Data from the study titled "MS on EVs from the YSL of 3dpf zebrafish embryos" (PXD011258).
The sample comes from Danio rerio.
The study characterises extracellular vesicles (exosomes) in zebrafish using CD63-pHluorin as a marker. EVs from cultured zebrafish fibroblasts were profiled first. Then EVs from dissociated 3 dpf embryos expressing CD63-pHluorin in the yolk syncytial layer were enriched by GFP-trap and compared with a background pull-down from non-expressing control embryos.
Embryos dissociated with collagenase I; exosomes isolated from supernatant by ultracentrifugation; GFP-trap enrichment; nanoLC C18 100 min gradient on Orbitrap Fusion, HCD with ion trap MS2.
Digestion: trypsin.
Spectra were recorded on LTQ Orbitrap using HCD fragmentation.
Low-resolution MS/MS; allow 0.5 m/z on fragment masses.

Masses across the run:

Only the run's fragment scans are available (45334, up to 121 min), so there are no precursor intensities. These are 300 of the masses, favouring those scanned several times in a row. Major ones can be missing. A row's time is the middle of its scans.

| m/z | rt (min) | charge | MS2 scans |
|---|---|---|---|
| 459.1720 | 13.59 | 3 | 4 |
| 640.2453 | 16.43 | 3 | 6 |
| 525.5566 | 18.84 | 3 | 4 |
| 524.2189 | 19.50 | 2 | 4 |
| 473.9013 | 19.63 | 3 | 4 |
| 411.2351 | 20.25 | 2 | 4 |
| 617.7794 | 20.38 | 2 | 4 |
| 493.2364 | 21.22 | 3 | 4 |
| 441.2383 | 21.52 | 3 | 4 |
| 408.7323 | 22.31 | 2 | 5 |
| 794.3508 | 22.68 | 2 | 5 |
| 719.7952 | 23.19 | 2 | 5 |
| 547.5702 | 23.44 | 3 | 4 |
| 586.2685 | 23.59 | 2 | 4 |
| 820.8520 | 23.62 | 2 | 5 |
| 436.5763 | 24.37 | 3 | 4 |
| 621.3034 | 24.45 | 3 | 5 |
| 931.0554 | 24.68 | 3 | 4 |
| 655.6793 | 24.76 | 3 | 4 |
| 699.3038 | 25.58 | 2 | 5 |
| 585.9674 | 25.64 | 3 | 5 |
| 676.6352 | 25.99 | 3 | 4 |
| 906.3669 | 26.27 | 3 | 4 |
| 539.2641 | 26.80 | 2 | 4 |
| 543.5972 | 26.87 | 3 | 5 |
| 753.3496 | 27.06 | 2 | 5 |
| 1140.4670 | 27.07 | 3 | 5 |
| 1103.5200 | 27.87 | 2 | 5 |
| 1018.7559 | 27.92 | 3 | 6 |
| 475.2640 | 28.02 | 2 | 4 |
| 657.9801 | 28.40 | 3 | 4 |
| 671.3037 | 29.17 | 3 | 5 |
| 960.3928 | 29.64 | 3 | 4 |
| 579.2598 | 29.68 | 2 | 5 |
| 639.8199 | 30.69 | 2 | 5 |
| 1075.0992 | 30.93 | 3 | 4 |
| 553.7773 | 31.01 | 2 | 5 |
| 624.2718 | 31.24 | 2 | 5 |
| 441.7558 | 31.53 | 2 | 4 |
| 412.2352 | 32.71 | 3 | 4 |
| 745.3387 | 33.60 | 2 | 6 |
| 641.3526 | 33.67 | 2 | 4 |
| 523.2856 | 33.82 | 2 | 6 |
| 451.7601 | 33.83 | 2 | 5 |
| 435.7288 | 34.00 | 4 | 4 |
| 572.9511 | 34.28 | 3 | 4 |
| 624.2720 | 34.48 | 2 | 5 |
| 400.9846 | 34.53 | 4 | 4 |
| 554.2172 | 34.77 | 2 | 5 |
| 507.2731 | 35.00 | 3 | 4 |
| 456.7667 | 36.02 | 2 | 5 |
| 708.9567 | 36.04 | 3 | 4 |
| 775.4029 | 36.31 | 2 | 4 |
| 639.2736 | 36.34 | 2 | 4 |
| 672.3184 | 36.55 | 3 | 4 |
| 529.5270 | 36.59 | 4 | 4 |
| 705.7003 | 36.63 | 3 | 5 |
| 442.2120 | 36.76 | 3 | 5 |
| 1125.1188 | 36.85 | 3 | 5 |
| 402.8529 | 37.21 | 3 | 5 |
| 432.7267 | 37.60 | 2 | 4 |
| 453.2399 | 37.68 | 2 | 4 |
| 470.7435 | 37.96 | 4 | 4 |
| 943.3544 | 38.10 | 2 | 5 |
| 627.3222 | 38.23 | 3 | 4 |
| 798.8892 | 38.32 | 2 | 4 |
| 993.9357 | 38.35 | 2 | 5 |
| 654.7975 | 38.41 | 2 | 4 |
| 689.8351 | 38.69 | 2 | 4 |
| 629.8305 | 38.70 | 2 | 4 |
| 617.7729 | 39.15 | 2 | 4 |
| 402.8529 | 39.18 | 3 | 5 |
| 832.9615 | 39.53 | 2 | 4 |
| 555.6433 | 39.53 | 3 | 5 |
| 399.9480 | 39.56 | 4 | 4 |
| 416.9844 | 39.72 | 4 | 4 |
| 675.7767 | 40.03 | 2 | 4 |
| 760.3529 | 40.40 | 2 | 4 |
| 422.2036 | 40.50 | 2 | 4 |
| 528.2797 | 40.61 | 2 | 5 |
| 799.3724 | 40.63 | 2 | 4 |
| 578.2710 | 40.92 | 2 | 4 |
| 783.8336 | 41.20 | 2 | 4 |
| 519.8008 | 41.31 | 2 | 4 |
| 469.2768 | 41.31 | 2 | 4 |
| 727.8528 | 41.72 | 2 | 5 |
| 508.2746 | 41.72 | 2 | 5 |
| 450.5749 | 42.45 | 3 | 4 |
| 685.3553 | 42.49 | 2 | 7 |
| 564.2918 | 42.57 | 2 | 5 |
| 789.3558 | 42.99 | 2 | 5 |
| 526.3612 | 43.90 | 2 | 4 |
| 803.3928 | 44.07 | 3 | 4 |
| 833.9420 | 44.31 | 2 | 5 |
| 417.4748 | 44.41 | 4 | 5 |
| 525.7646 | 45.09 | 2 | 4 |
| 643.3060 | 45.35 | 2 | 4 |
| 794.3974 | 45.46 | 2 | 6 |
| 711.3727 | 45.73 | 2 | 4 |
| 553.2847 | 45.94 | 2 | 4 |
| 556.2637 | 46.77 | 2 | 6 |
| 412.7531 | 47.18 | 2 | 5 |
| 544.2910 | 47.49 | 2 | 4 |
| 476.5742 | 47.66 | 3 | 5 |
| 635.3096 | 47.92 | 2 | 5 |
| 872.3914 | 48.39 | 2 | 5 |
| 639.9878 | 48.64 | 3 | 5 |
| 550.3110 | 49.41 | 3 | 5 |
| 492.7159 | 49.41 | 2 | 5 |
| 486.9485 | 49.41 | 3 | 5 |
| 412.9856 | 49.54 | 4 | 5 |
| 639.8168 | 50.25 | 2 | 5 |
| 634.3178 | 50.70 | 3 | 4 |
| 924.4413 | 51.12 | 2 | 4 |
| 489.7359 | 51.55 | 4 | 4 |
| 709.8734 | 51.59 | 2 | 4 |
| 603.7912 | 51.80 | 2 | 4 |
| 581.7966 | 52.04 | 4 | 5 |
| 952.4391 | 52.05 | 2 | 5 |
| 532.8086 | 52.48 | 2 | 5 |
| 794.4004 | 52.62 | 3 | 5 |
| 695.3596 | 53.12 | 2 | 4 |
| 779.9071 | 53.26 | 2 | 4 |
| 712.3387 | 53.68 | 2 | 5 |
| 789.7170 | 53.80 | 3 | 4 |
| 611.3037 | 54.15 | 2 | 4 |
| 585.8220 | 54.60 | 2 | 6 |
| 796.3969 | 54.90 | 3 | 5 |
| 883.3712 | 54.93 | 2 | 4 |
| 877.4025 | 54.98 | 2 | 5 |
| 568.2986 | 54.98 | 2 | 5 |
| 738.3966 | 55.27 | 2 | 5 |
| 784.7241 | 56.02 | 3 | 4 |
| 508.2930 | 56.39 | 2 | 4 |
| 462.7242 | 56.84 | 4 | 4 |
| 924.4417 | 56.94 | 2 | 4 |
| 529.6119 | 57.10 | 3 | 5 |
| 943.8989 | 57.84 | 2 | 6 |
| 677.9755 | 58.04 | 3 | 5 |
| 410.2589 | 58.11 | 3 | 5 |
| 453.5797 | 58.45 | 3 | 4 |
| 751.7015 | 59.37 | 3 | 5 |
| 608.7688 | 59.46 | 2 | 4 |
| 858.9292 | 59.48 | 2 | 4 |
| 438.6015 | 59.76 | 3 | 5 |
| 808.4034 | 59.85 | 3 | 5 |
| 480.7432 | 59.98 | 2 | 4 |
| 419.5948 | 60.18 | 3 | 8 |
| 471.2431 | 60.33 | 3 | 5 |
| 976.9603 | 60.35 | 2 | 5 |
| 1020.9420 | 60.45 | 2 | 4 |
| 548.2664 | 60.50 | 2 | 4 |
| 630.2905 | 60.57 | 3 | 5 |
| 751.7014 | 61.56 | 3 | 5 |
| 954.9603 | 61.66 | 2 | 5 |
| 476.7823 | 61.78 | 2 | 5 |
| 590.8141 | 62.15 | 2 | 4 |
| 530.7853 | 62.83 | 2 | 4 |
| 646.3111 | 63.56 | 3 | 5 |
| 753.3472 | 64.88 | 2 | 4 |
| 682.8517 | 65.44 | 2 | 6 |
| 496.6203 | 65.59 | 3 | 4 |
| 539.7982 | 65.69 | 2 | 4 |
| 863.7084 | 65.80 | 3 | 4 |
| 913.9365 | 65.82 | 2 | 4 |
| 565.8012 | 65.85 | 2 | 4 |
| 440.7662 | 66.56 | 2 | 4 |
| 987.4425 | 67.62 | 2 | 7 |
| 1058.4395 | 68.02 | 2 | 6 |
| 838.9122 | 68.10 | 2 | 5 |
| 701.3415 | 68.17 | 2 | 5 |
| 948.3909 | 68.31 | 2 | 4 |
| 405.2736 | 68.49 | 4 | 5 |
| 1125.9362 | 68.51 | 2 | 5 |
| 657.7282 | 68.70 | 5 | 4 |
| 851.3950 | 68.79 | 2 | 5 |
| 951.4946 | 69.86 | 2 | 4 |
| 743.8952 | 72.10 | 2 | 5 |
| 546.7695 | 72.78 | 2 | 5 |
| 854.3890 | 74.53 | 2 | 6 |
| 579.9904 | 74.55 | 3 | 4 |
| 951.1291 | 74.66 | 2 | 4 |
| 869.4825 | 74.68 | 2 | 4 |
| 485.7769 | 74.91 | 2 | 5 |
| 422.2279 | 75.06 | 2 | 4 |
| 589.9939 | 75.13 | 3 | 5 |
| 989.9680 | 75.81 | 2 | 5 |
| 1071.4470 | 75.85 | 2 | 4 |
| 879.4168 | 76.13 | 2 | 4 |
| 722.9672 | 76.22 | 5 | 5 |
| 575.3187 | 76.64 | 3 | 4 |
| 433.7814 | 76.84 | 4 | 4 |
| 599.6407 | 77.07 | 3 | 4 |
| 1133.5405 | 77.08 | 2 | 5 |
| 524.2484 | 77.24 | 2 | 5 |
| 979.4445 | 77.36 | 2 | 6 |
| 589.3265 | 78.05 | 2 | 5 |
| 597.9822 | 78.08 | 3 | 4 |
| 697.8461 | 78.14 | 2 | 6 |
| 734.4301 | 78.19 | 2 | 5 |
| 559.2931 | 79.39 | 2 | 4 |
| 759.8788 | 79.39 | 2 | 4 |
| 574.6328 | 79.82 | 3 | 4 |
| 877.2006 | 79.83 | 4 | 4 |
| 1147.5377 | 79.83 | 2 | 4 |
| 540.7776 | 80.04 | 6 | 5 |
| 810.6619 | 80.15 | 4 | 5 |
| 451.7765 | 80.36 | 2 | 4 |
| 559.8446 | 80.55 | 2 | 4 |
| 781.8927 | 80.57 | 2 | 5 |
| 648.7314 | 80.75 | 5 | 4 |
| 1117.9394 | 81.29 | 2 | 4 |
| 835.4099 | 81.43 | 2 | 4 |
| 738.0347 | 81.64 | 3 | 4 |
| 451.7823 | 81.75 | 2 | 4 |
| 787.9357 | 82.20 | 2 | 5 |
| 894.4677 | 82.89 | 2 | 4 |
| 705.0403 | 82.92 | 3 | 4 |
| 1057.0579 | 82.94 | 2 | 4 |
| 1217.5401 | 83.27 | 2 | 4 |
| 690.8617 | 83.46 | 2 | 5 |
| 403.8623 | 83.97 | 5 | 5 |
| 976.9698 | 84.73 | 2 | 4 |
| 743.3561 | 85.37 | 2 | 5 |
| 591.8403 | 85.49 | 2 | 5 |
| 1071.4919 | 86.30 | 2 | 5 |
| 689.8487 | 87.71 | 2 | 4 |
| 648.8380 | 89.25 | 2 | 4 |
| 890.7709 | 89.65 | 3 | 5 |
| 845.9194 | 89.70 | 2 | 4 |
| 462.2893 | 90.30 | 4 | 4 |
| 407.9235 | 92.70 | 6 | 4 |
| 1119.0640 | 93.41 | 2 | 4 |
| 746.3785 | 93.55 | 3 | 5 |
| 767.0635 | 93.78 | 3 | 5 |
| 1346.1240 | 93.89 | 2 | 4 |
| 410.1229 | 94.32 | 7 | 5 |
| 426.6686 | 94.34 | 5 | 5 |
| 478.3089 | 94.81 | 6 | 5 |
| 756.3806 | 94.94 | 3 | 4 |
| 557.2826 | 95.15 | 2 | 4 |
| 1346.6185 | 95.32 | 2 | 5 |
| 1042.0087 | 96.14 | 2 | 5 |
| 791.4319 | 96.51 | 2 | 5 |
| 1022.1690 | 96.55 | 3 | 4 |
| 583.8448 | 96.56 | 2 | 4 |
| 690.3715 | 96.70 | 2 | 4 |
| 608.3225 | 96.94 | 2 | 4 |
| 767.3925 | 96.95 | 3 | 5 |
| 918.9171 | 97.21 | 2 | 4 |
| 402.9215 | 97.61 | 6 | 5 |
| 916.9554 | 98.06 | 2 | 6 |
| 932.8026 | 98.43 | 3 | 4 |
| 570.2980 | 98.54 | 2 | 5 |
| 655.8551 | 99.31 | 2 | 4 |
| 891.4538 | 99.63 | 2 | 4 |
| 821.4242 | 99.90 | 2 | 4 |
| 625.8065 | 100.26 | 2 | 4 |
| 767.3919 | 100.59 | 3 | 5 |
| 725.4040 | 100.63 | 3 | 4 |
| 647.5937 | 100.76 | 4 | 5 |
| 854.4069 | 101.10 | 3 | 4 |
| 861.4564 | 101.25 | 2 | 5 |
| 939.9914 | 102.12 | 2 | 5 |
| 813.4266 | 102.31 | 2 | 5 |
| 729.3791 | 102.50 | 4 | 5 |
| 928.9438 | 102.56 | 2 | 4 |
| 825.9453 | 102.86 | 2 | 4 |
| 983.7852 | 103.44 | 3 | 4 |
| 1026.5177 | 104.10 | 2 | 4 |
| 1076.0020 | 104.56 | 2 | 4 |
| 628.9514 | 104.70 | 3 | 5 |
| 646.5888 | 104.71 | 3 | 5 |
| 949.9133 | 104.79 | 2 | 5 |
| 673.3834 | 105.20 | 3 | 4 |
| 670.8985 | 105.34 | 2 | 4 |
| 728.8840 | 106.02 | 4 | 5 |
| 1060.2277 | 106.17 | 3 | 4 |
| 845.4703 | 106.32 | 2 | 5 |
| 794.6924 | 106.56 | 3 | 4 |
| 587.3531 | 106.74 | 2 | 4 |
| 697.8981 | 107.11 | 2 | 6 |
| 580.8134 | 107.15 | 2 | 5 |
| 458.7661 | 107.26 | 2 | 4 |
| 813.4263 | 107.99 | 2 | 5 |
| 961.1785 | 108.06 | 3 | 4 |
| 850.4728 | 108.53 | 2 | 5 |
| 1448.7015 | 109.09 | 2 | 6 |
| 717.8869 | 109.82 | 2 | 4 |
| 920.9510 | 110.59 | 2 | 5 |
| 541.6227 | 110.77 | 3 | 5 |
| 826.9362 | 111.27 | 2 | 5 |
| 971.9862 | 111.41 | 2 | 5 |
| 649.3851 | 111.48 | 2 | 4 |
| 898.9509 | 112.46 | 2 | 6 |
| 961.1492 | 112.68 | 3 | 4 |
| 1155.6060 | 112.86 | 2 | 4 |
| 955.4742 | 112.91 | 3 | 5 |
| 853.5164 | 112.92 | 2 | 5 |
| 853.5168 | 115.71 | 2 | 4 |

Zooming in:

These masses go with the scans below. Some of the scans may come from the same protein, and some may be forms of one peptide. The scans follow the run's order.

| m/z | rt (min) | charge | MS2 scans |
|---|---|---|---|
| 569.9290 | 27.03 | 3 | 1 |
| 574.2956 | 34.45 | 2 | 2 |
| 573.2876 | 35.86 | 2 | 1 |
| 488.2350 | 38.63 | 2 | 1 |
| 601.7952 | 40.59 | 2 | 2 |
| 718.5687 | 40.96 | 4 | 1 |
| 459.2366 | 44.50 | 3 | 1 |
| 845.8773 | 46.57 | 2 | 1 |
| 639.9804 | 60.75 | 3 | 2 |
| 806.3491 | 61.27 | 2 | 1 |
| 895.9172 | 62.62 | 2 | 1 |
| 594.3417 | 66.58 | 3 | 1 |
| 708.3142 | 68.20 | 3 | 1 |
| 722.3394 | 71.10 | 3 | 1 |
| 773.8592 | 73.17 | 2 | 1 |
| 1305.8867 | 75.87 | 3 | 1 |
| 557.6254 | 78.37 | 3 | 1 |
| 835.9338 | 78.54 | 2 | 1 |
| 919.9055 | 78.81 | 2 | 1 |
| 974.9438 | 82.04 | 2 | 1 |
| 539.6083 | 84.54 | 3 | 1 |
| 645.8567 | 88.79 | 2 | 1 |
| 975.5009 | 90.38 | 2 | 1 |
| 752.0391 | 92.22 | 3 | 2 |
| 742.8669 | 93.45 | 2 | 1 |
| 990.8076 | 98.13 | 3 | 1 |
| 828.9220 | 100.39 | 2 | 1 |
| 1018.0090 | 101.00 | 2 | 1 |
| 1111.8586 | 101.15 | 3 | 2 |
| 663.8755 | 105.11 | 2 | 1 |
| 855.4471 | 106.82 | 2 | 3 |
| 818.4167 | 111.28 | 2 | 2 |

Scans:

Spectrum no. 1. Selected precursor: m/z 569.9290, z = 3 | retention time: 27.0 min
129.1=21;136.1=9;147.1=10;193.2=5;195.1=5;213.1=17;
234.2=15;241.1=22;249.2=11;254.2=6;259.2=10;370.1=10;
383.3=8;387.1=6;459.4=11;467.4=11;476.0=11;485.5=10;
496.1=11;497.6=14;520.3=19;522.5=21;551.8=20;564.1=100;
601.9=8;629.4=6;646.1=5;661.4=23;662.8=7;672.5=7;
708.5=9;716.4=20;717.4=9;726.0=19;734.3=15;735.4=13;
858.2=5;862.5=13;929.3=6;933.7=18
Sequences that fit:
  QEEEMQAKEEELSK [confident, 99%]
Source protein: Myosin-9 isoform X1 (myh9b, A0AC58J082)
Assignments: 147.1 y1 +K, 234.2 y2 +S, 734.3 y6, 862.5 y7 +K, 933.7 y8 +A, 467.4 y8^2+, 661.4 y11^2+ +EMQ, 726.0 y12^2+ +E, 387.1 b3 +QEE, 129.1 y1-18, 716.4 y6-18, 522.5 y9-18^2+, 241.1 b2-17, 370.1 b3-17, 629.4 b5-18, 672.5 b11-18^2+, 564.1 p-18^3+, 717.4 y6-18 M+1

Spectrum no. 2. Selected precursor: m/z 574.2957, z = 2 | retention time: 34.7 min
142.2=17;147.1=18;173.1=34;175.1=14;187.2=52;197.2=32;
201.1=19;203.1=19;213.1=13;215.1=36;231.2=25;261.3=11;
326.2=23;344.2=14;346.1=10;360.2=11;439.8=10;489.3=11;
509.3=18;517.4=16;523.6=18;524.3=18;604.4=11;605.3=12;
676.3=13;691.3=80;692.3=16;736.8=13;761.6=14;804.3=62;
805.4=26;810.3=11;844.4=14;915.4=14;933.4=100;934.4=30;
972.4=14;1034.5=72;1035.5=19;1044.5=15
Sequences that fit:
  ITELSDENVK [confident, 99%]
Source protein: DNA-directed RNA polymerase II subunit RPB3 (polr2c, Q7ZV11)
Assignments: 147.1 y1 +K, 360.2 y3 +NV, 489.3 y4 +E, 604.4 y5 +D, 691.3 y6 +S, 346.1 y6^2+, 804.3 y7 +L, 933.4 y8 +E, 1034.5 y9 +T, 215.1 b2 +IT, 344.2 b3 +E, 915.4 y8-18, 197.2 b2-18, 326.2 b3-18, 187.2 a2, 692.3 y6 M+1, 805.4 y7 M+1, 934.4 y8 M+1, 1035.5 y9 M+1

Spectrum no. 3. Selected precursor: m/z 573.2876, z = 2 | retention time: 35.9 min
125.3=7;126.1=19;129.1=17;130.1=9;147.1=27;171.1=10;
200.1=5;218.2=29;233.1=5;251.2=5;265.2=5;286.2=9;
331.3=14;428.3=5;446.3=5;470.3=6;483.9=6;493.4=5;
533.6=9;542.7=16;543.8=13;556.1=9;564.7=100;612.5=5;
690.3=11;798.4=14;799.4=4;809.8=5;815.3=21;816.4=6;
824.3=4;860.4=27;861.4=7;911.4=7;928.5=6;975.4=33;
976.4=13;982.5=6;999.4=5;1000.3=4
Sequences that fit:
  (+42.01)-KDGIDEDIAK [probable, 90%]
Source protein: Calnexin (canx, F1QKS4)
Assignments: 147.1 y1 +K, 218.2 y2 +A, 331.3 y3 +I, 446.3 y4 +D, 690.3 y6 +DE, 860.4 y8 +GI, 975.4 y9 +D, 171.1 b1 +(+42.01)-K, 286.2 b2 +D, 815.3 b7, 928.5 b8 +I, 999.4 b9 +A, 129.1 y1-18, 200.1 y2-18, 798.4 b7-17, 911.4 b8-17, 982.5 b9-17, 564.7 p-18^2+, 799.4 b7-17 M+1, 816.4 b7 M+1, 861.4 y8 M+1, 976.4 y9 M+1, 1000.3 b9 M+1

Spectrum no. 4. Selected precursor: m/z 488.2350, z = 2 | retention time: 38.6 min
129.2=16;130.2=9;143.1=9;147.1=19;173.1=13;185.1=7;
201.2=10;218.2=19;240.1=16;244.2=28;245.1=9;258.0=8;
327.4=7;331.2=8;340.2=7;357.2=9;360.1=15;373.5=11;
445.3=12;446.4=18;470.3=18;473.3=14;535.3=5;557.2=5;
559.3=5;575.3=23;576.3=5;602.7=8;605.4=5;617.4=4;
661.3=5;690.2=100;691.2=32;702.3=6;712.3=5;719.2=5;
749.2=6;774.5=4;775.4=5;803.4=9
Against scan 3, this peptide measures about 170.11 Da lighter. The peaks in common include scan 3's y1, y2, y3, y4 and y6.
Sequences that fit:
  DGIDEDIAK [confident, 99%]
Source protein: Calnexin (canx, F1QKS4)
Assignments: 147.1 y1 +K, 218.2 y2 +A, 331.2 y3 +I, 446.4 y4 +D, 575.3 y5 +E, 690.2 y6 +D, 803.4 y7 +I, 173.1 b2 +DG, 129.2 y1-18, 201.2 y2-17, 557.2 y5-18, 258.0 a3, 576.3 y5 M+1, 691.2 y6 M+1

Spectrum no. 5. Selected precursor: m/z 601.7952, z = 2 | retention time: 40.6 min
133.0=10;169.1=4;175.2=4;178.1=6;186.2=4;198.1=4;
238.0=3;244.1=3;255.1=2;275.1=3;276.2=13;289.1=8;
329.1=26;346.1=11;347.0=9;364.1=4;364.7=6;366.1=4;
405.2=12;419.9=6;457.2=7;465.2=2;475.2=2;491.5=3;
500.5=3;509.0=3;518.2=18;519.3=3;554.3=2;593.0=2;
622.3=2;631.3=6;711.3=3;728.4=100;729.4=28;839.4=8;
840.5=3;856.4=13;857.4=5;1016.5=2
Sequences that fit:
  EGC(+57.02)QPILETR [confident, 99%]
Source protein: Tetraspanin (cd63, Q6P2T9)
Assignments: 175.2 y1 +R, 276.2 y2 +T, 405.2 y3 +E, 518.2 y4 +L, 631.3 y5 +I, 728.4 y6 +P, 364.7 y6^2+, 856.4 y7 +Q, 1016.5 y8 +C(+57.02), 509.0 y8^2+, 347.0 b3 +EGC(+57.02), 475.2 b4 +Q, 711.3 y6-17, 839.4 y7-17, 169.1 b2-18, 329.1 b3-18, 457.2 b4-18, 554.3 b5-18, 519.3 y4 M+1, 729.4 y6 M+1, 840.5 y7-17 M+1, 857.4 y7 M+1

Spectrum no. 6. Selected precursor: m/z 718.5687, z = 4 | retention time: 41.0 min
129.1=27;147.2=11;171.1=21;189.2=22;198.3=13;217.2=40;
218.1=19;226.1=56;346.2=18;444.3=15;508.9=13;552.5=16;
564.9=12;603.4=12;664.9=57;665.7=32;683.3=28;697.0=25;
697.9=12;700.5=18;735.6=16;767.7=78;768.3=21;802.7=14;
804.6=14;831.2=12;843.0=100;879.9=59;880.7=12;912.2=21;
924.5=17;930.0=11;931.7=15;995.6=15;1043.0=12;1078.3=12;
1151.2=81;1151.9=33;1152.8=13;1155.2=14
Sequences that fit:
  TDEPQPDVKEEAEEEEAKDEEPEAK [confident, 99%]
Source protein: Calnexin (canx, F1QKS4)
Assignments: 147.2 y1 +K, 444.3 y4 +PEA, 508.9 y9^2+, 802.7 y14^2+, 931.7 y16^2+ +EE, 995.6 y17^2+ +K, 1151.2 y20^2+ +PDV, 843.0 y22^3+ +PQ, 217.2 b2 +TD, 346.2 b3 +E, 129.1 y1-18, 189.2 a2

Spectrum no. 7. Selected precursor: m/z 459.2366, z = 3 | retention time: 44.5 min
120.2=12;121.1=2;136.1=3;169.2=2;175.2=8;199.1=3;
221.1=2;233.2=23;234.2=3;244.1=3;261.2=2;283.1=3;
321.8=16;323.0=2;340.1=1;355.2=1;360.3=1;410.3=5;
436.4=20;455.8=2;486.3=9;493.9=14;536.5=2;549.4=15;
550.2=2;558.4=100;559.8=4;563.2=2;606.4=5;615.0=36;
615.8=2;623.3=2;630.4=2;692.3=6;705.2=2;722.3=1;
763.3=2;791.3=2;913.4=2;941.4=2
Sequences that fit:
  FIEDNDRPTLR [confident, 99%]
Source protein: Calsequestrin (casq1a, A0A0R4IKE0)
Assignments: 175.2 y1 +R, 486.3 y4 +PTL, 321.8 y5^2+ +R, 436.4 y7^2+ +ND, 493.9 y8^2+ +D, 558.4 y9^2+ +E, 615.0 y10^2+ +I, 410.3 y10^3+, 261.2 b2 +FI, 549.4 y9-18^2+, 233.2 a2, 120.2 imm(F)

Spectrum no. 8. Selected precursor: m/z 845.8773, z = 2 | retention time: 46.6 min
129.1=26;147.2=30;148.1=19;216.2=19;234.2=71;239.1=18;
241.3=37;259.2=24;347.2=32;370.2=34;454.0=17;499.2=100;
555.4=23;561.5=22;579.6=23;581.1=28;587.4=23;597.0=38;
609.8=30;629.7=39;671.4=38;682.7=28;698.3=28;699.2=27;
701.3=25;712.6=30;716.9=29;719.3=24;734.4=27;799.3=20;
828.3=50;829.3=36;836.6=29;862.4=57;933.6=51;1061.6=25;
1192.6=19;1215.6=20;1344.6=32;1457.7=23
Against scan 1, the neutral mass is about 17.03 Da lighter. Recurring here: that scan's y1, y2, y6, y7 and y8. Moved by the same mass: that scan's b3 to 370.2.
Sequences that fit:
  (-17.03)-QEEEMQAKEEELSK [confident, 99%]
Source protein: Myosin-9 isoform X1 (myh9b, A0AC58J082)
Assignments: 147.2 y1 +K, 234.2 y2 +S, 347.2 y3 +L, 734.4 y6 +EEE, 862.4 y7 +K, 933.6 y8 +A, 1061.6 y9 +Q, 1192.6 y10 +M, 597.0 y10^2+, 241.3 b2 +(-17.03)-QE, 370.2 b3 +E, 499.2 b4 +E, 1215.6 b10, 1344.6 b11 +E, 1457.7 b12 +L, 129.1 y1-18, 216.2 y2-18, 587.4 y5-18, 716.9 y12-18^2+

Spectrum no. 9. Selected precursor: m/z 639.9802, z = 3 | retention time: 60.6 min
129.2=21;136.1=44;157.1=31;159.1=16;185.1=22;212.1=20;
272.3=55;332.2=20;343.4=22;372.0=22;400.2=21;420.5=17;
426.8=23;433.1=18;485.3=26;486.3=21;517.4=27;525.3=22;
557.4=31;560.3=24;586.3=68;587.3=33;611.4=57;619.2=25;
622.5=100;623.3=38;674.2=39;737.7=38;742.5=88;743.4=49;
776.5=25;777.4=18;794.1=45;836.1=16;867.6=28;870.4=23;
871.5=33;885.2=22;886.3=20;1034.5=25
Sequences that fit:
  SPM(+15.99)IDNPNYQGVWKPR [confident, 99%]
Source protein: Calnexin (canx, F1QKS4)
Assignments: 272.3 y2 +PR, 400.2 y3 +K, 586.3 y4 +W, 343.4 y5^2+ +V, 742.5 y6 +G, 372.0 y6^2+, 870.4 y7 +Q, 517.4 y8^2+ +Y, 737.7 y12^2+, 794.1 y13^2+ +I, 867.6 y14^2+ +M(+15.99), 611.4 y15^3+ +P, 185.1 b2 +SP, 332.2 b3 +M(+15.99), 560.3 b5 +ID, 674.2 b6 +N, 157.1 a2 or y1-18, 136.1 imm(Y), 159.1 imm(W), 587.3 y4 M+1, 743.4 y6 M+1

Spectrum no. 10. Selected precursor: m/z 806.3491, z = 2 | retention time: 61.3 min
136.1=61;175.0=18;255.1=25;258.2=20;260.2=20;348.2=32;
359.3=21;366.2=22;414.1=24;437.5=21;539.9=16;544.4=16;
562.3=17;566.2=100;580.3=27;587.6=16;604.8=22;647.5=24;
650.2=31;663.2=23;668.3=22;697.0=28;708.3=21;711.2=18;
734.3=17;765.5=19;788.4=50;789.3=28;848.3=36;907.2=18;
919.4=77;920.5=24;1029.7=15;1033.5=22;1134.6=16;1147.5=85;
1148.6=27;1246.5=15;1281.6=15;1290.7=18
Sequences that fit:
  DSYVDIANAC(+57.02)C(+57.02)APR [confident, 99%]
Source protein: Vesicular inhibitory amino acid transporter (slc32a1, A1L1T3)
Assignments: 663.2 y5, 734.3 y6 +A, 848.3 y7 +N, 919.4 y8 +A, 1147.5 y10 +DI, 1246.5 y11 +V, 366.2 b3 +DSY, 580.3 b5 +VD, 255.1 y2-17, 348.2 b3-18, 562.3 b5-18, 175.0 a2 or y1, 136.1 imm(Y), 920.5 y8 M+1, 1148.6 y10 M+1

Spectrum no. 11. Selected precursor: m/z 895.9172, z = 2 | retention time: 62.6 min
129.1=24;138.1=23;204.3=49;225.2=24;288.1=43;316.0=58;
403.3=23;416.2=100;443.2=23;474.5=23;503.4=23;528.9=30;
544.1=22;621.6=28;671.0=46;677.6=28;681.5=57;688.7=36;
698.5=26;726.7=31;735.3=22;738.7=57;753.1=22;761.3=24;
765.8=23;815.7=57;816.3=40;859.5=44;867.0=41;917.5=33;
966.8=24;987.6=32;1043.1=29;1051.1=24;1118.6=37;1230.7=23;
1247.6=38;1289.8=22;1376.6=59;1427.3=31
Sequences that fit:
  WEVEEMQDSKLPGDK [confident, 99%]
Source protein: Calnexin (canx, F1QKS4)
Assignments: 416.2 y4, 859.5 y8, 987.6 y9 +Q, 1118.6 y10 +M, 1247.6 y11 +E, 1376.6 y12 +E, 738.7 y13^2+ +V, 316.0 b2 +WE, 544.1 b4 +VE, 129.1 y1-18, 288.1 a2

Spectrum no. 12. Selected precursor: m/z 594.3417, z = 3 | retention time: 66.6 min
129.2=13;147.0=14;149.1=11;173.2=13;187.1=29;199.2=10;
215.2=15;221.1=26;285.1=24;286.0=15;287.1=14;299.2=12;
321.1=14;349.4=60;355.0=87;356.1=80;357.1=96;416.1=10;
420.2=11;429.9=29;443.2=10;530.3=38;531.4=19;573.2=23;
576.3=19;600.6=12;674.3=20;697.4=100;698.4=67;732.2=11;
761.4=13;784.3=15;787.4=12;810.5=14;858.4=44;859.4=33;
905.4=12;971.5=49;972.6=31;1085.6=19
Sequences that fit:
  RVC(+57.02)EEIAIIPSKPLR [confident, 99%]
Source protein: Small ribosomal subunit protein eS17 (rps17, Q6P6F0)
Assignments: 600.6 y5, 697.4 y6 +P, 349.4 y6^2+, 810.5 y7 +I, 416.1 b3 +RVC(+57.02), 674.3 b5 +EE, 787.4 b6 +I, 858.4 b7 +A, 429.9 b7^2+, 971.5 b8 +I, 972.6 b8 M+1

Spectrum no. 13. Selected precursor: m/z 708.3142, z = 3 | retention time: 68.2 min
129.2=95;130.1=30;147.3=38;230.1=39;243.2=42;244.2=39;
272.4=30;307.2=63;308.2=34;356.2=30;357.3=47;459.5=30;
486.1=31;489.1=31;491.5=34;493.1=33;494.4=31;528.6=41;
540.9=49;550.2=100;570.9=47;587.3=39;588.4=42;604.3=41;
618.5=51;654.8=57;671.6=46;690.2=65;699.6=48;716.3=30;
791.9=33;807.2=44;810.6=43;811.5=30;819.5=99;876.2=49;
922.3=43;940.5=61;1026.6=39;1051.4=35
Sequences that fit:
  AGDELTKLEDEDEQGWC(+57.02)K [confident, 99%]
Source protein: Protein kinase C and casein kinase substrate in neurons protein 1 (pacsin1b, Q4V920)
Assignments: 147.3 y1 +K, 307.2 y2 +C(+57.02), 493.1 y3 +W, 550.2 y4 +G, 807.2 y6 +EQ, 922.3 y7 +D, 1051.4 y8 +E, 819.5 y13^2+, 876.2 y14^2+ +L, 940.5 y15^2+ +E, 1026.6 y17^2+ +GD, 486.1 b5, 587.3 b6 +T, 356.2 b4-17, 129.2 b2 or y1-18

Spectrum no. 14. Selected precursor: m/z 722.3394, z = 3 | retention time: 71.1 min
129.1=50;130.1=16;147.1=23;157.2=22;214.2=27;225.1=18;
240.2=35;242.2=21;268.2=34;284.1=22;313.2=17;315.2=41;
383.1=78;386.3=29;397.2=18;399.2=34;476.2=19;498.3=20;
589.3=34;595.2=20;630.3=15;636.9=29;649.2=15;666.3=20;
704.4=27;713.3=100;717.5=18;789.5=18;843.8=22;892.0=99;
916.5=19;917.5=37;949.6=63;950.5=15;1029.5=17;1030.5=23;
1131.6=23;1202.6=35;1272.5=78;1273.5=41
Sequences that fit:
  (+26.02)-IQDPDAVKPEDWDEDAPAK [probable, 90%]
Source protein: Calnexin (canx, F1QKS4)
Assignments: 147.1 y1 +K, 315.2 y3 +PA, 386.3 y4 +A, 630.3 y6 +ED, 1272.5 y11, 636.9 y11^2+, 843.8 y15^2+, 892.0 y16^2+ +P, 949.6 y17^2+ +D, 268.2 b2 +(+26.02)-IQ, 383.1 b3 +D, 666.3 b6 +PDA, 129.1 y1-18, 649.2 b6-17, 240.2 a2, 595.2 b5 or y16^3+, 1273.5 y11 M+1

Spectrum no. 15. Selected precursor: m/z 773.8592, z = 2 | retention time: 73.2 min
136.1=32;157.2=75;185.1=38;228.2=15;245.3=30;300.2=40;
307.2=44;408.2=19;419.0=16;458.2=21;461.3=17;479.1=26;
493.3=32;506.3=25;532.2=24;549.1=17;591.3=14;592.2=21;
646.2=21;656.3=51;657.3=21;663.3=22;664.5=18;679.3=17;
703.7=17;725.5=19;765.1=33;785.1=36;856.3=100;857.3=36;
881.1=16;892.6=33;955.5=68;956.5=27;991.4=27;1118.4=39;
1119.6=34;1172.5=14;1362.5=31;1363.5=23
Sequences that fit:
  ALDEYVAEYSVC(+57.02)K [confident, 99%]
Source protein: Complement component C9 (c9, B8A565)
Assignments: 307.2 y2 +C(+57.02)K, 493.3 y4 +SV, 656.3 y5 +Y, 785.1 y6 +E, 856.3 y7 +A, 955.5 y8 +V, 1118.4 y9 +Y, 1362.5 y11 +DE, 185.1 b2 +AL, 300.2 b3 +D, 592.2 b5 +EY, 157.2 a2, 663.3 a6, 765.1 p-18^2+, 136.1 imm(Y), 657.3 y5 M+1, 857.3 y7 M+1, 956.5 y8 M+1, 1119.6 y9 M+1, 1363.5 y11 M+1

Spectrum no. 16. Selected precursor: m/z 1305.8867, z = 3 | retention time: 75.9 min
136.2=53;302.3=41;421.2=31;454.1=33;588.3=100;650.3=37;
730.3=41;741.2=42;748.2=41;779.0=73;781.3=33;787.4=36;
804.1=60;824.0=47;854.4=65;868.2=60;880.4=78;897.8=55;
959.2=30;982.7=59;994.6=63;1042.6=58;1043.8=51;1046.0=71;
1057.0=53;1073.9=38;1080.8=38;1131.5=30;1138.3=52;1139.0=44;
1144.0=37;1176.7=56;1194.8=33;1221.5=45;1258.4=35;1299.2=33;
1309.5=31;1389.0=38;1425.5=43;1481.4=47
Sequences that fit: unidentified

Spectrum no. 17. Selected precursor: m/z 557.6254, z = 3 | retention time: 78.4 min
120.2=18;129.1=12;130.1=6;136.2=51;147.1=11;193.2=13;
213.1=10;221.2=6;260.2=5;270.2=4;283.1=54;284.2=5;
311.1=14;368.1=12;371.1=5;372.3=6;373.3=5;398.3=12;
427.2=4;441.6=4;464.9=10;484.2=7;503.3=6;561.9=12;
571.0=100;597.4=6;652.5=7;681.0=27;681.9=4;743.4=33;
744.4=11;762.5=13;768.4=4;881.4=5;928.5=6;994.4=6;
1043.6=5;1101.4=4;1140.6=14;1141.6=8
Sequences that fit:
  FYGYPDGKPC(+57.02)ILIK [confident, 99%]
Source protein: Sodium/potassium-transporting ATPase subunit beta (atp1b2a, A0A8M9PKU7)
Assignments: 147.1 y1 +K, 260.2 y2 +I, 1043.6 y9, 1140.6 y10 +P, 571.0 y10^2+, 652.5 y11^2+ +Y, 681.0 y12^2+ +G, 762.5 y13^2+ +Y, 311.1 b2 +FY, 368.1 b3 +G, 129.1 y1-18, 561.9 y10-18^2+, 283.1 a2, 464.9 y8^2+ or b8^2+, 743.4 y6 or b6, 136.2 imm(Y), 1141.6 y10 M+1

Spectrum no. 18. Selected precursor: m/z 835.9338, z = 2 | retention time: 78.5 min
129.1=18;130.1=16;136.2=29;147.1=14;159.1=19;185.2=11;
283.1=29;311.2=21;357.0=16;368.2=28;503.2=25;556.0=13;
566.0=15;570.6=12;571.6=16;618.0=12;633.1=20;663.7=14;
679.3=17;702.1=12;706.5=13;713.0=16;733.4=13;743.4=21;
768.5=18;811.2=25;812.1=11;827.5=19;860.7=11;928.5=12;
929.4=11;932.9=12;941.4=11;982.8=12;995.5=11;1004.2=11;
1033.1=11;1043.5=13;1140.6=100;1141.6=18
The same neutral mass as scan 17, in a different charge state and at about the same time. The peaks in common include that scan's b2, b3, y1, y9 and y10.
Sequences that fit:
  FYGYPDGKPC(+57.02)ILIK [confident, 99%]
Source protein: Sodium/potassium-transporting ATPase subunit beta (atp1b2a, A0A8M9PKU7)
Assignments: 147.1 y1 +K, 1043.5 y9, 1140.6 y10 +P, 311.2 b2 +FY, 368.2 b3 +G, 706.5 b12^2+, 129.1 y1-18, 283.1 a2, 503.2 a4, 743.4 b6 or y6, 928.5 y8 or b8, 136.2 imm(Y), 1141.6 y10 M+1

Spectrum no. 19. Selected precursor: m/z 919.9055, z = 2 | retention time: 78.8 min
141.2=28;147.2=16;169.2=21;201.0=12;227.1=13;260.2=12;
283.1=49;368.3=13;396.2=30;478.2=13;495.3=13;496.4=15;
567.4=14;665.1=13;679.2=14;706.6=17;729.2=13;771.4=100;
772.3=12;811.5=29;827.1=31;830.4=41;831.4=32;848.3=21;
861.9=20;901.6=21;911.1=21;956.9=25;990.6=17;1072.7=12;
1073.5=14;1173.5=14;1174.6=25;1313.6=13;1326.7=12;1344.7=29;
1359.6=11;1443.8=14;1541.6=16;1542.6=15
Sequences that fit:
  APEPMGEHYFAEAFDK [probable, 90%]
Source protein: Calnexin (canx, F1QKS4)
Assignments: 147.2 y1 +K, 990.6 y8, 1313.6 y11 +GEH, 1541.6 y13 +PM, 771.4 y13^2+, 169.2 b2 +AP, 1359.6 b12, 827.1 y14-18^2+, 141.2 a2, 911.1 p-18^2+, 1542.6 y13 M+1

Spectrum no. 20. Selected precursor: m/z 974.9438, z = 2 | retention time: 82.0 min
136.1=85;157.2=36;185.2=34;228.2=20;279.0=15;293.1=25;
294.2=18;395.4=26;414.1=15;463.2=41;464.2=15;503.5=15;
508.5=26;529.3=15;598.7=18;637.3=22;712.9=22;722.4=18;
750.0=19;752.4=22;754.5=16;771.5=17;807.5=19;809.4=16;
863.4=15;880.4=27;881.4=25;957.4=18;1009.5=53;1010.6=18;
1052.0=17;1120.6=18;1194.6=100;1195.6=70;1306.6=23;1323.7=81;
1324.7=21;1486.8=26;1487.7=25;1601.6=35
Sequences that fit:
  ALYDYEGQEQDELTFK [confident, 99%]
Source protein: Protein kinase C and casein kinase substrate in neurons protein 1 (pacsin1b, Q4V920)
Assignments: 395.4 y3 +TFK, 508.5 y4 +L, 637.3 y5 +E, 752.4 y6 +D, 880.4 y7 +Q, 1009.5 y8 +E, 1194.6 y10 +GQ, 1323.7 y11 +E, 1486.8 y12 +Y, 1601.6 y13 +D, 185.2 b2 +AL, 463.2 b4 +YD, 863.4 y7-17, 1120.6 y9-17, 1306.6 y11-17, 157.2 a2, 136.1 imm(Y), 464.2 b4 M+1, 1010.6 y8 M+1, 1195.6 y10 M+1, 1324.7 y11 M+1, 1487.7 y12 M+1

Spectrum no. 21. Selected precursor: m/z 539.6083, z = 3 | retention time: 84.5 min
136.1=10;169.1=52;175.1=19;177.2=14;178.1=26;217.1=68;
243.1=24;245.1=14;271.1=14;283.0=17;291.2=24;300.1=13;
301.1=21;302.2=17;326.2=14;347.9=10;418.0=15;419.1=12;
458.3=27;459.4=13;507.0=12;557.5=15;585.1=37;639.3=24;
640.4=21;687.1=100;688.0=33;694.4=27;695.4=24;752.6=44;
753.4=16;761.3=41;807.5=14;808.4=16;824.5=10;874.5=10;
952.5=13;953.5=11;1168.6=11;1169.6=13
Sequences that fit:
  IMGFSEEEHVGLLR [confident, 99%]
Source protein: Myosin-9 isoform X1 (myh9b, A0AC58J082)
Assignments: 175.1 y1 +R, 458.3 y4 +GLL, 557.5 y5 +V, 694.4 y6 +H, 347.9 y6^2+, 952.5 y8 +EE, 1168.6 y10 +SE, 585.1 y10^2+, 687.1 y12^2+ +GF, 752.6 y13^2+ +M, 245.1 b2 +IM, 271.1 y2-17, 217.1 a2

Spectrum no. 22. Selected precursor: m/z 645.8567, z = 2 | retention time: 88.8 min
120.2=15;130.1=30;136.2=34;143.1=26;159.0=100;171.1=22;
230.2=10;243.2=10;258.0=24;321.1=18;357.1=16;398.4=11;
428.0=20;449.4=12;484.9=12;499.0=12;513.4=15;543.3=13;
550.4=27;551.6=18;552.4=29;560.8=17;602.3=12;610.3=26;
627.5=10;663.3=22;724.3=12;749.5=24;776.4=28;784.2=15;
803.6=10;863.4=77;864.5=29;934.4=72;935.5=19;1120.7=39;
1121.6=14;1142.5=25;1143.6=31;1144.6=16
Sequences that fit:
  AVWASLLTQSSK [confident, 99%]
Source protein: UDP-glucose ceramide glucosyltransferase-like 1 (uggt2, E7F6G9)
Assignments: 321.1 y3 +SSK, 550.4 y5 +TQ, 663.3 y6 +L, 776.4 y7 +L, 863.4 y8 +S, 934.4 y9 +A, 1120.7 y10 +W, 560.8 y10^2+, 171.1 b2 +AV, 357.1 b3 +W, 1144.6 b11, 130.1 y1-17, 143.1 a2, 610.3 b6-18 or y11^2+, 159.0 imm(W), 864.5 y8 M+1, 935.5 y9 M+1, 1121.6 y10 M+1

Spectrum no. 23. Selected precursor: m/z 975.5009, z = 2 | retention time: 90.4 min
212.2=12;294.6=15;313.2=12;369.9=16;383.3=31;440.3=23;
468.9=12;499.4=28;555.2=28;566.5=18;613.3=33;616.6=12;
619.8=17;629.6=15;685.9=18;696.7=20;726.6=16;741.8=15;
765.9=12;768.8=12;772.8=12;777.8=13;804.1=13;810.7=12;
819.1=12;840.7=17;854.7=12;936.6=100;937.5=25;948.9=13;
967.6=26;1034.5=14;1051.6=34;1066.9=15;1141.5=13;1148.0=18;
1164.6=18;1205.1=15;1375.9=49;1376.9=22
Sequences that fit:
  ASAETDPNLDPLLNPNIR [probable, 90%]
Source protein: Zinc finger protein-like 1 (zfpl1, P62447)
Assignments: 499.4 y4, 613.3 y5 +N, 726.6 y6 +L, 936.6 y8 +PL, 1051.6 y9 +D, 1164.6 y10 +L, 1375.9 y12 +PN, 1034.5 y9-17, 212.2 b3-18, 937.5 y8 M+1, 1376.9 y12 M+1

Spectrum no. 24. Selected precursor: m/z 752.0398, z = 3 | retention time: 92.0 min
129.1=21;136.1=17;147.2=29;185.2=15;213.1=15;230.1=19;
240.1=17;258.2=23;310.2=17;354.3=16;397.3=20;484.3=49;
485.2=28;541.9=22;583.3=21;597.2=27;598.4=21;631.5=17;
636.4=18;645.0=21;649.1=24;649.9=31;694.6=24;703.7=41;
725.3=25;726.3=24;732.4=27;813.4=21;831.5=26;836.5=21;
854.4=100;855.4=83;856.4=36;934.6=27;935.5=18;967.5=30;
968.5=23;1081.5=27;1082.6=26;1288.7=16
Sequences that fit:
  (+42.01)-SKELTTEIDNNIEQISSYK [probable, 85%]
  SK(+42.01)ELTTEIDNNIEQISSYK [unlikely, 5%]
Source protein: Keratin, type I cytoskeletal 10 (KRT10, P13645, Homo sapiens) (or a close relative), a common contaminant
Assignments, assuming the first: 147.2 y1 +K, 310.2 y2 +Y, 397.3 y3 +S, 484.3 y4 +S, 597.2 y5 +I, 725.3 y6 +Q, 854.4 y7 +E, 967.5 y8 +I, 1081.5 y9 +N, 934.6 y16^2+, 258.2 b2 +(+42.01)-SK, 831.5 b7, 129.1 y1-18, 836.5 y7-18, 240.1 b2-18, 583.3 b5-18, 813.4 b7-18, 230.1 a2, 136.1 imm(Y), 968.5 y8 M+1

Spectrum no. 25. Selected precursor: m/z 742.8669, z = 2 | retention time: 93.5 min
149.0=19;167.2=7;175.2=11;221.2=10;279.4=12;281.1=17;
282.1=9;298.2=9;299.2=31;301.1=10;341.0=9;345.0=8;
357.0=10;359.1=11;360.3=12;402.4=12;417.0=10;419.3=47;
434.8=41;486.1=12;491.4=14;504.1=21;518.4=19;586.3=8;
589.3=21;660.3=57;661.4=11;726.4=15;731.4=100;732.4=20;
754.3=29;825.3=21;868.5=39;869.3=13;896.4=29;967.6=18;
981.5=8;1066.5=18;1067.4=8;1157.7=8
Sequences that fit:
  (+42.01)-MGTGDRAHLESLR [confident, 99%]
Source protein: Threonylcarbamoyl-AMP synthase isoform X1 (yrdc, A0AC58HHP1)
Assignments: 175.2 y1 +R, 754.3 y6, 825.3 y7 +A, 660.3 b6, 731.4 b7 +A, 868.5 b8 +H, 434.8 b8^2+, 486.1 b5-18, 491.4 y8^2+ or b9^2+, 504.1 b5 or y4, 661.4 b6 M+1, 732.4 b7 M+1, 869.3 b8 M+1

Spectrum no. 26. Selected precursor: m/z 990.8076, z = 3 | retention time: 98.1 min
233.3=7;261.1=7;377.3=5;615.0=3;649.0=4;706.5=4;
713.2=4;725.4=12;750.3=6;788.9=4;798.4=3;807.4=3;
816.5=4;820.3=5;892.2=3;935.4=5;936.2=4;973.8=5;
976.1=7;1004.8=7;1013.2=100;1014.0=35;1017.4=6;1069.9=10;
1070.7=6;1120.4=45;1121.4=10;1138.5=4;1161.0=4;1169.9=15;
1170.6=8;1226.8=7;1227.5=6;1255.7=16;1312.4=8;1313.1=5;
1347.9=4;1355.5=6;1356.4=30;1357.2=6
Sequences that fit:
  FLSNGNVTIPGQQDRDMYVETVEAMR [confident, 99%]
Source protein: Myosin-9 isoform X1 (myh9b, A0AC58J082)
Assignments: 377.3 y3 +AMR, 706.5 y6 +TVE, 750.3 y12^2+, 1013.2 y17^2+, 1069.9 y18^2+ +I, 1120.4 y19^2+ +T, 1169.9 y20^2+ +V, 1226.8 y21^2+ +N, 1312.4 y23^2+ +NG, 1355.5 y24^2+ +S, 261.1 b2 +FL, 816.5 b8-17, 233.3 a2

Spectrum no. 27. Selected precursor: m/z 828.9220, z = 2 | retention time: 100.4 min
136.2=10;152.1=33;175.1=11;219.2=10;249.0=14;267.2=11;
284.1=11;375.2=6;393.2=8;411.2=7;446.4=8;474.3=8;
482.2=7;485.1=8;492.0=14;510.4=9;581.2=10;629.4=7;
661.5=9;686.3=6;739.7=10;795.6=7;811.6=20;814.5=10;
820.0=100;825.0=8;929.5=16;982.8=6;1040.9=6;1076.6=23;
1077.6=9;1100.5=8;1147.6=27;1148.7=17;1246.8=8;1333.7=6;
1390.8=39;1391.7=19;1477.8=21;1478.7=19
Sequences that fit:
  (+42.01)-HSGSVAFDEIVNIAR [probable, 85%]
  something unlisted [unlikely, 15%]
Source protein: Large ribosomal subunit protein uL11 (rpl12, Q7ZUG1)
Assignments: 175.1 y1 +R, 814.5 y7, 929.5 y8 +D, 1076.6 y9 +F, 1147.6 y10 +A, 1246.8 y11 +V, 1333.7 y12 +S, 1390.8 y13 +G, 1477.8 y14 +S, 739.7 y14^2+, 267.2 b2 +(+42.01)-HS, 411.2 b4 +GS, 510.4 b5 +V, 581.2 b6 +A, 249.0 b2-18, 393.2 b4-18, 152.1 a1, 482.2 a5, 820.0 p-18^2+, 1077.6 y9 M+1, 1148.7 y10 M+1, 1391.7 y13 M+1, 1478.7 y14 M+1

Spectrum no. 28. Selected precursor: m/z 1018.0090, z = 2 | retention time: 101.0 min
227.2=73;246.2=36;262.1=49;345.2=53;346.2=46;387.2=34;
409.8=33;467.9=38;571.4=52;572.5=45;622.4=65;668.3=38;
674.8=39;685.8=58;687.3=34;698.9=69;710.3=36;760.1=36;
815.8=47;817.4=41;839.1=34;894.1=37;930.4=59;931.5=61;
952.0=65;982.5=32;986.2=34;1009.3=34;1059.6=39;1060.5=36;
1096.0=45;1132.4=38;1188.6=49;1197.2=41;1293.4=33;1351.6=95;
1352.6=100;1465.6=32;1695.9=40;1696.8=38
Sequences that fit:
  ILIAC(+57.02)LYEENEDGQLVR [confident, 99%]
Source protein: Vesicular inhibitory amino acid transporter (slc32a1, A1L1T3)
Assignments: 387.2 y3 +LVR, 687.3 y6 +DGQ, 930.4 y8 +NE, 1059.6 y9 +E, 1188.6 y10 +E, 1351.6 y11 +Y, 1695.9 y14 +AC(+57.02)L, 227.2 b2 +IL, 571.4 b5 +IAC(+57.02), 1009.3 p-18^2+, 1352.6 y11 M+1, 1696.8 y14 M+1

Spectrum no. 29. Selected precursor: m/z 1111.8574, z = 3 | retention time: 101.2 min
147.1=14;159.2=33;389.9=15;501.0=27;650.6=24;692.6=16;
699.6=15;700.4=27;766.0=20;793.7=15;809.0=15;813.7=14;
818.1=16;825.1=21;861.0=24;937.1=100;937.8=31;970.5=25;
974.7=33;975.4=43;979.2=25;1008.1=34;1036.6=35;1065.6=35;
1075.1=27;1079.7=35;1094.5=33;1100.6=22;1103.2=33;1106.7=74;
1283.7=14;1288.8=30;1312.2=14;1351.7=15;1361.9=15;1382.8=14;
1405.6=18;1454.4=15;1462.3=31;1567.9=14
Sequences that fit: not identified

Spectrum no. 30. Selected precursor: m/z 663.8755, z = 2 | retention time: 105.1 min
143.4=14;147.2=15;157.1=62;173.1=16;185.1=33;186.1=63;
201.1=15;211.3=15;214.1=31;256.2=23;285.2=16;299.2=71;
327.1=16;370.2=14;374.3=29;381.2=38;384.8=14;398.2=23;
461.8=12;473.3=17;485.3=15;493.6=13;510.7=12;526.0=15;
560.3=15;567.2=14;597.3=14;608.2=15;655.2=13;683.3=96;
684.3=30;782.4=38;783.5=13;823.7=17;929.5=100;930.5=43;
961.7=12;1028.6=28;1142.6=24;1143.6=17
Sequences that fit:
  AINVFVPIYYK [confident, 99%]
Source protein: ATP-binding cassette sub-family B member 6 (abcb6a, F1QCK2)
Assignments: 147.2 y1 +K, 473.3 y3 +YY, 683.3 y5 +PI, 782.4 y6 +V, 929.5 y7 +F, 1028.6 y8 +V, 1142.6 y9 +N, 185.1 b2 +AI, 299.2 b3 +N, 398.2 b4 +V, 381.2 b4-17, 157.1 a2, 370.2 a4, 684.3 y5 M+1, 783.5 y6 M+1, 930.5 y7 M+1, 1143.6 y9 M+1

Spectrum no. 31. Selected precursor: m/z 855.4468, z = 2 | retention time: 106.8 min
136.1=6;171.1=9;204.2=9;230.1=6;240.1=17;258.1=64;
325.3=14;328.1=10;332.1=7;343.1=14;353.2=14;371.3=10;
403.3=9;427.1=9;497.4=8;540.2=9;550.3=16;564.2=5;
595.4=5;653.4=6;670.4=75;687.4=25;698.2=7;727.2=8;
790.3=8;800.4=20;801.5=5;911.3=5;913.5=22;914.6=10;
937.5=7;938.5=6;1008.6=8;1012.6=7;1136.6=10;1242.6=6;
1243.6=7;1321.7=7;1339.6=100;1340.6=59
Sequences that fit: no peptide assigned

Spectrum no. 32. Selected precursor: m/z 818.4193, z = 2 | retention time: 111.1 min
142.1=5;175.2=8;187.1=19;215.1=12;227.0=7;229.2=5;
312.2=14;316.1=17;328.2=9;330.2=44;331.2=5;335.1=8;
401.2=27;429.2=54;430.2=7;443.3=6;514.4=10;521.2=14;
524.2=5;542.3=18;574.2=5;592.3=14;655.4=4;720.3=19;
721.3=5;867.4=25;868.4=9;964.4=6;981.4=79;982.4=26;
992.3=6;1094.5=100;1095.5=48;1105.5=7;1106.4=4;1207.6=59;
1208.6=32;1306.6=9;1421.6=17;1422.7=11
Sequences that fit:
  ITDVIINFQAWC(+57.02)R [confident, 99%]
Source protein: Myosin-9 isoform X1 (myh9b, A0AC58J082)
Assignments: 175.2 y1 +R, 335.1 y2 +C(+57.02), 521.2 y3 +W, 592.3 y4 +A, 720.3 y5 +Q, 867.4 y6 +F, 981.4 y7 +N, 1094.5 y8 +I, 1207.6 y9 +I, 1306.6 y10 +V, 1421.6 y11 +D, 215.1 b2 +IT, 330.2 b3 +D, 429.2 b4 +V, 542.3 b5 +I, 655.4 b6 +I, 574.2 y4-18, 964.4 y7-17, 312.2 b3-18, 524.2 b5-18, 187.1 a2, 401.2 a4, 514.4 a5, 430.2 b4 M+1, 721.3 y5 M+1, 868.4 y6 M+1, 982.4 y7 M+1, 1095.5 y8 M+1, 1208.6 y9 M+1, 1422.7 y11 M+1

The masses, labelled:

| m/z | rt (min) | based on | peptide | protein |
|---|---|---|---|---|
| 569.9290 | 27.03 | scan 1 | QEEEMQAKEEELSK | myh9b |
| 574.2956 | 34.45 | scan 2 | ITELSDENVK | polr2c |
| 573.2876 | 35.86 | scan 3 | (+42.01)-KDGIDEDIAK | canx |
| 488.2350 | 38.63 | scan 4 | DGIDEDIAK | canx |
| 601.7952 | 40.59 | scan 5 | EGC(+57.02)QPILETR | cd63 |
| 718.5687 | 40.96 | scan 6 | TDEPQPDVKEEAEEEEAKDEEPEAK | canx |
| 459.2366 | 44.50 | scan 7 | FIEDNDRPTLR | casq1a |
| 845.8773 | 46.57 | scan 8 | (-17.03)-QEEEMQAKEEELSK | myh9b |
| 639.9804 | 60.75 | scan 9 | SPM(+15.99)IDNPNYQGVWKPR | canx |
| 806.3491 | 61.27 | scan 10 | DSYVDIANAC(+57.02)C(+57.02)APR | slc32a1 |
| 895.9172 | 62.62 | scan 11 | WEVEEMQDSKLPGDK | canx |
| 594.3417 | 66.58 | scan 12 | RVC(+57.02)EEIAIIPSKPLR | rps17 |
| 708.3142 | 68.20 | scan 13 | AGDELTKLEDEDEQGWC(+57.02)K | pacsin1b |
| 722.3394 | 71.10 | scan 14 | (+26.02)-IQDPDAVKPEDWDEDAPAK | canx |
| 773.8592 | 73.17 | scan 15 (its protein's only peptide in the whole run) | ALDEYVAEYSVC(+57.02)K | Complement component C9 (B8A565) (rests on one peptide) |
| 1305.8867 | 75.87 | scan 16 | unlabelled | - |
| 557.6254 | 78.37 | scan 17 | FYGYPDGKPC(+57.02)ILIK | atp1b2a |
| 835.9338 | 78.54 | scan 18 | FYGYPDGKPC(+57.02)ILIK | atp1b2a |
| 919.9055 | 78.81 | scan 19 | APEPMGEHYFAEAFDK | canx |
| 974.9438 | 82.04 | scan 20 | ALYDYEGQEQDELTFK | pacsin1b |
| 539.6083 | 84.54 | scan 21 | IMGFSEEEHVGLLR | myh9b |
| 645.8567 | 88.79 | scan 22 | AVWASLLTQSSK | uggt2 |
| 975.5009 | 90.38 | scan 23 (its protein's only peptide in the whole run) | ASAETDPNLDPLLNPNIR | zfpl1 (rests on one peptide) |
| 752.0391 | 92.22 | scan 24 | (+42.01)-SKELTTEIDNNIEQISSYK (site uncertain) | KRT10 of Homo sapiens (or a close relative), a contaminant |
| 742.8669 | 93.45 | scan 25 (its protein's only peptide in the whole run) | (+42.01)-MGTGDRAHLESLR | yrdc (rests on one peptide) |
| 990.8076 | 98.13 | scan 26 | FLSNGNVTIPGQQDRDMYVETVEAMR | myh9b |
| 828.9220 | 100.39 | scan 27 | (+42.01)-HSGSVAFDEIVNIAR | rpl12 |
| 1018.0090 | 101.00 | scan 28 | ILIAC(+57.02)LYEENEDGQLVR | slc32a1 |
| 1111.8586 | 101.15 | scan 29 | unlabelled | - |
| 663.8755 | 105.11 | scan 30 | AINVFVPIYYK | abcb6a |
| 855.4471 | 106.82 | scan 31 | unlabelled | - |
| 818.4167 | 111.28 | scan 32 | ITDVIINFQAWC(+57.02)R | myh9b |

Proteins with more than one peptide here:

- Scans 1, 8, 21, 26 and 32: 4 peptides of Myosin-9 isoform X1 (myh9b, A0AC58J082). These scans cover residues 307-346, 782-794 and 846-859 of its 1960 residues.
- Scans 3, 4, 6, 9, 11, 14 and 19: 7 peptides of Calnexin (canx, F1QKS4). These scans cover residues 70-85, 98-107, 112-126, 301-319, 393-408 and 528-552 of its 600 residues.
- Scans 10 and 28: 2 peptides of Vesicular inhibitory amino acid transporter (slc32a1, A1L1T3). These scans cover residues 170-186 and 189-202 of its 530 residues.
- Scans 13 and 20: 2 peptides of Protein kinase C and casein kinase substrate in neurons protein 1 (pacsin1b, Q4V920). These scans cover residues 393-426 of its 445 residues.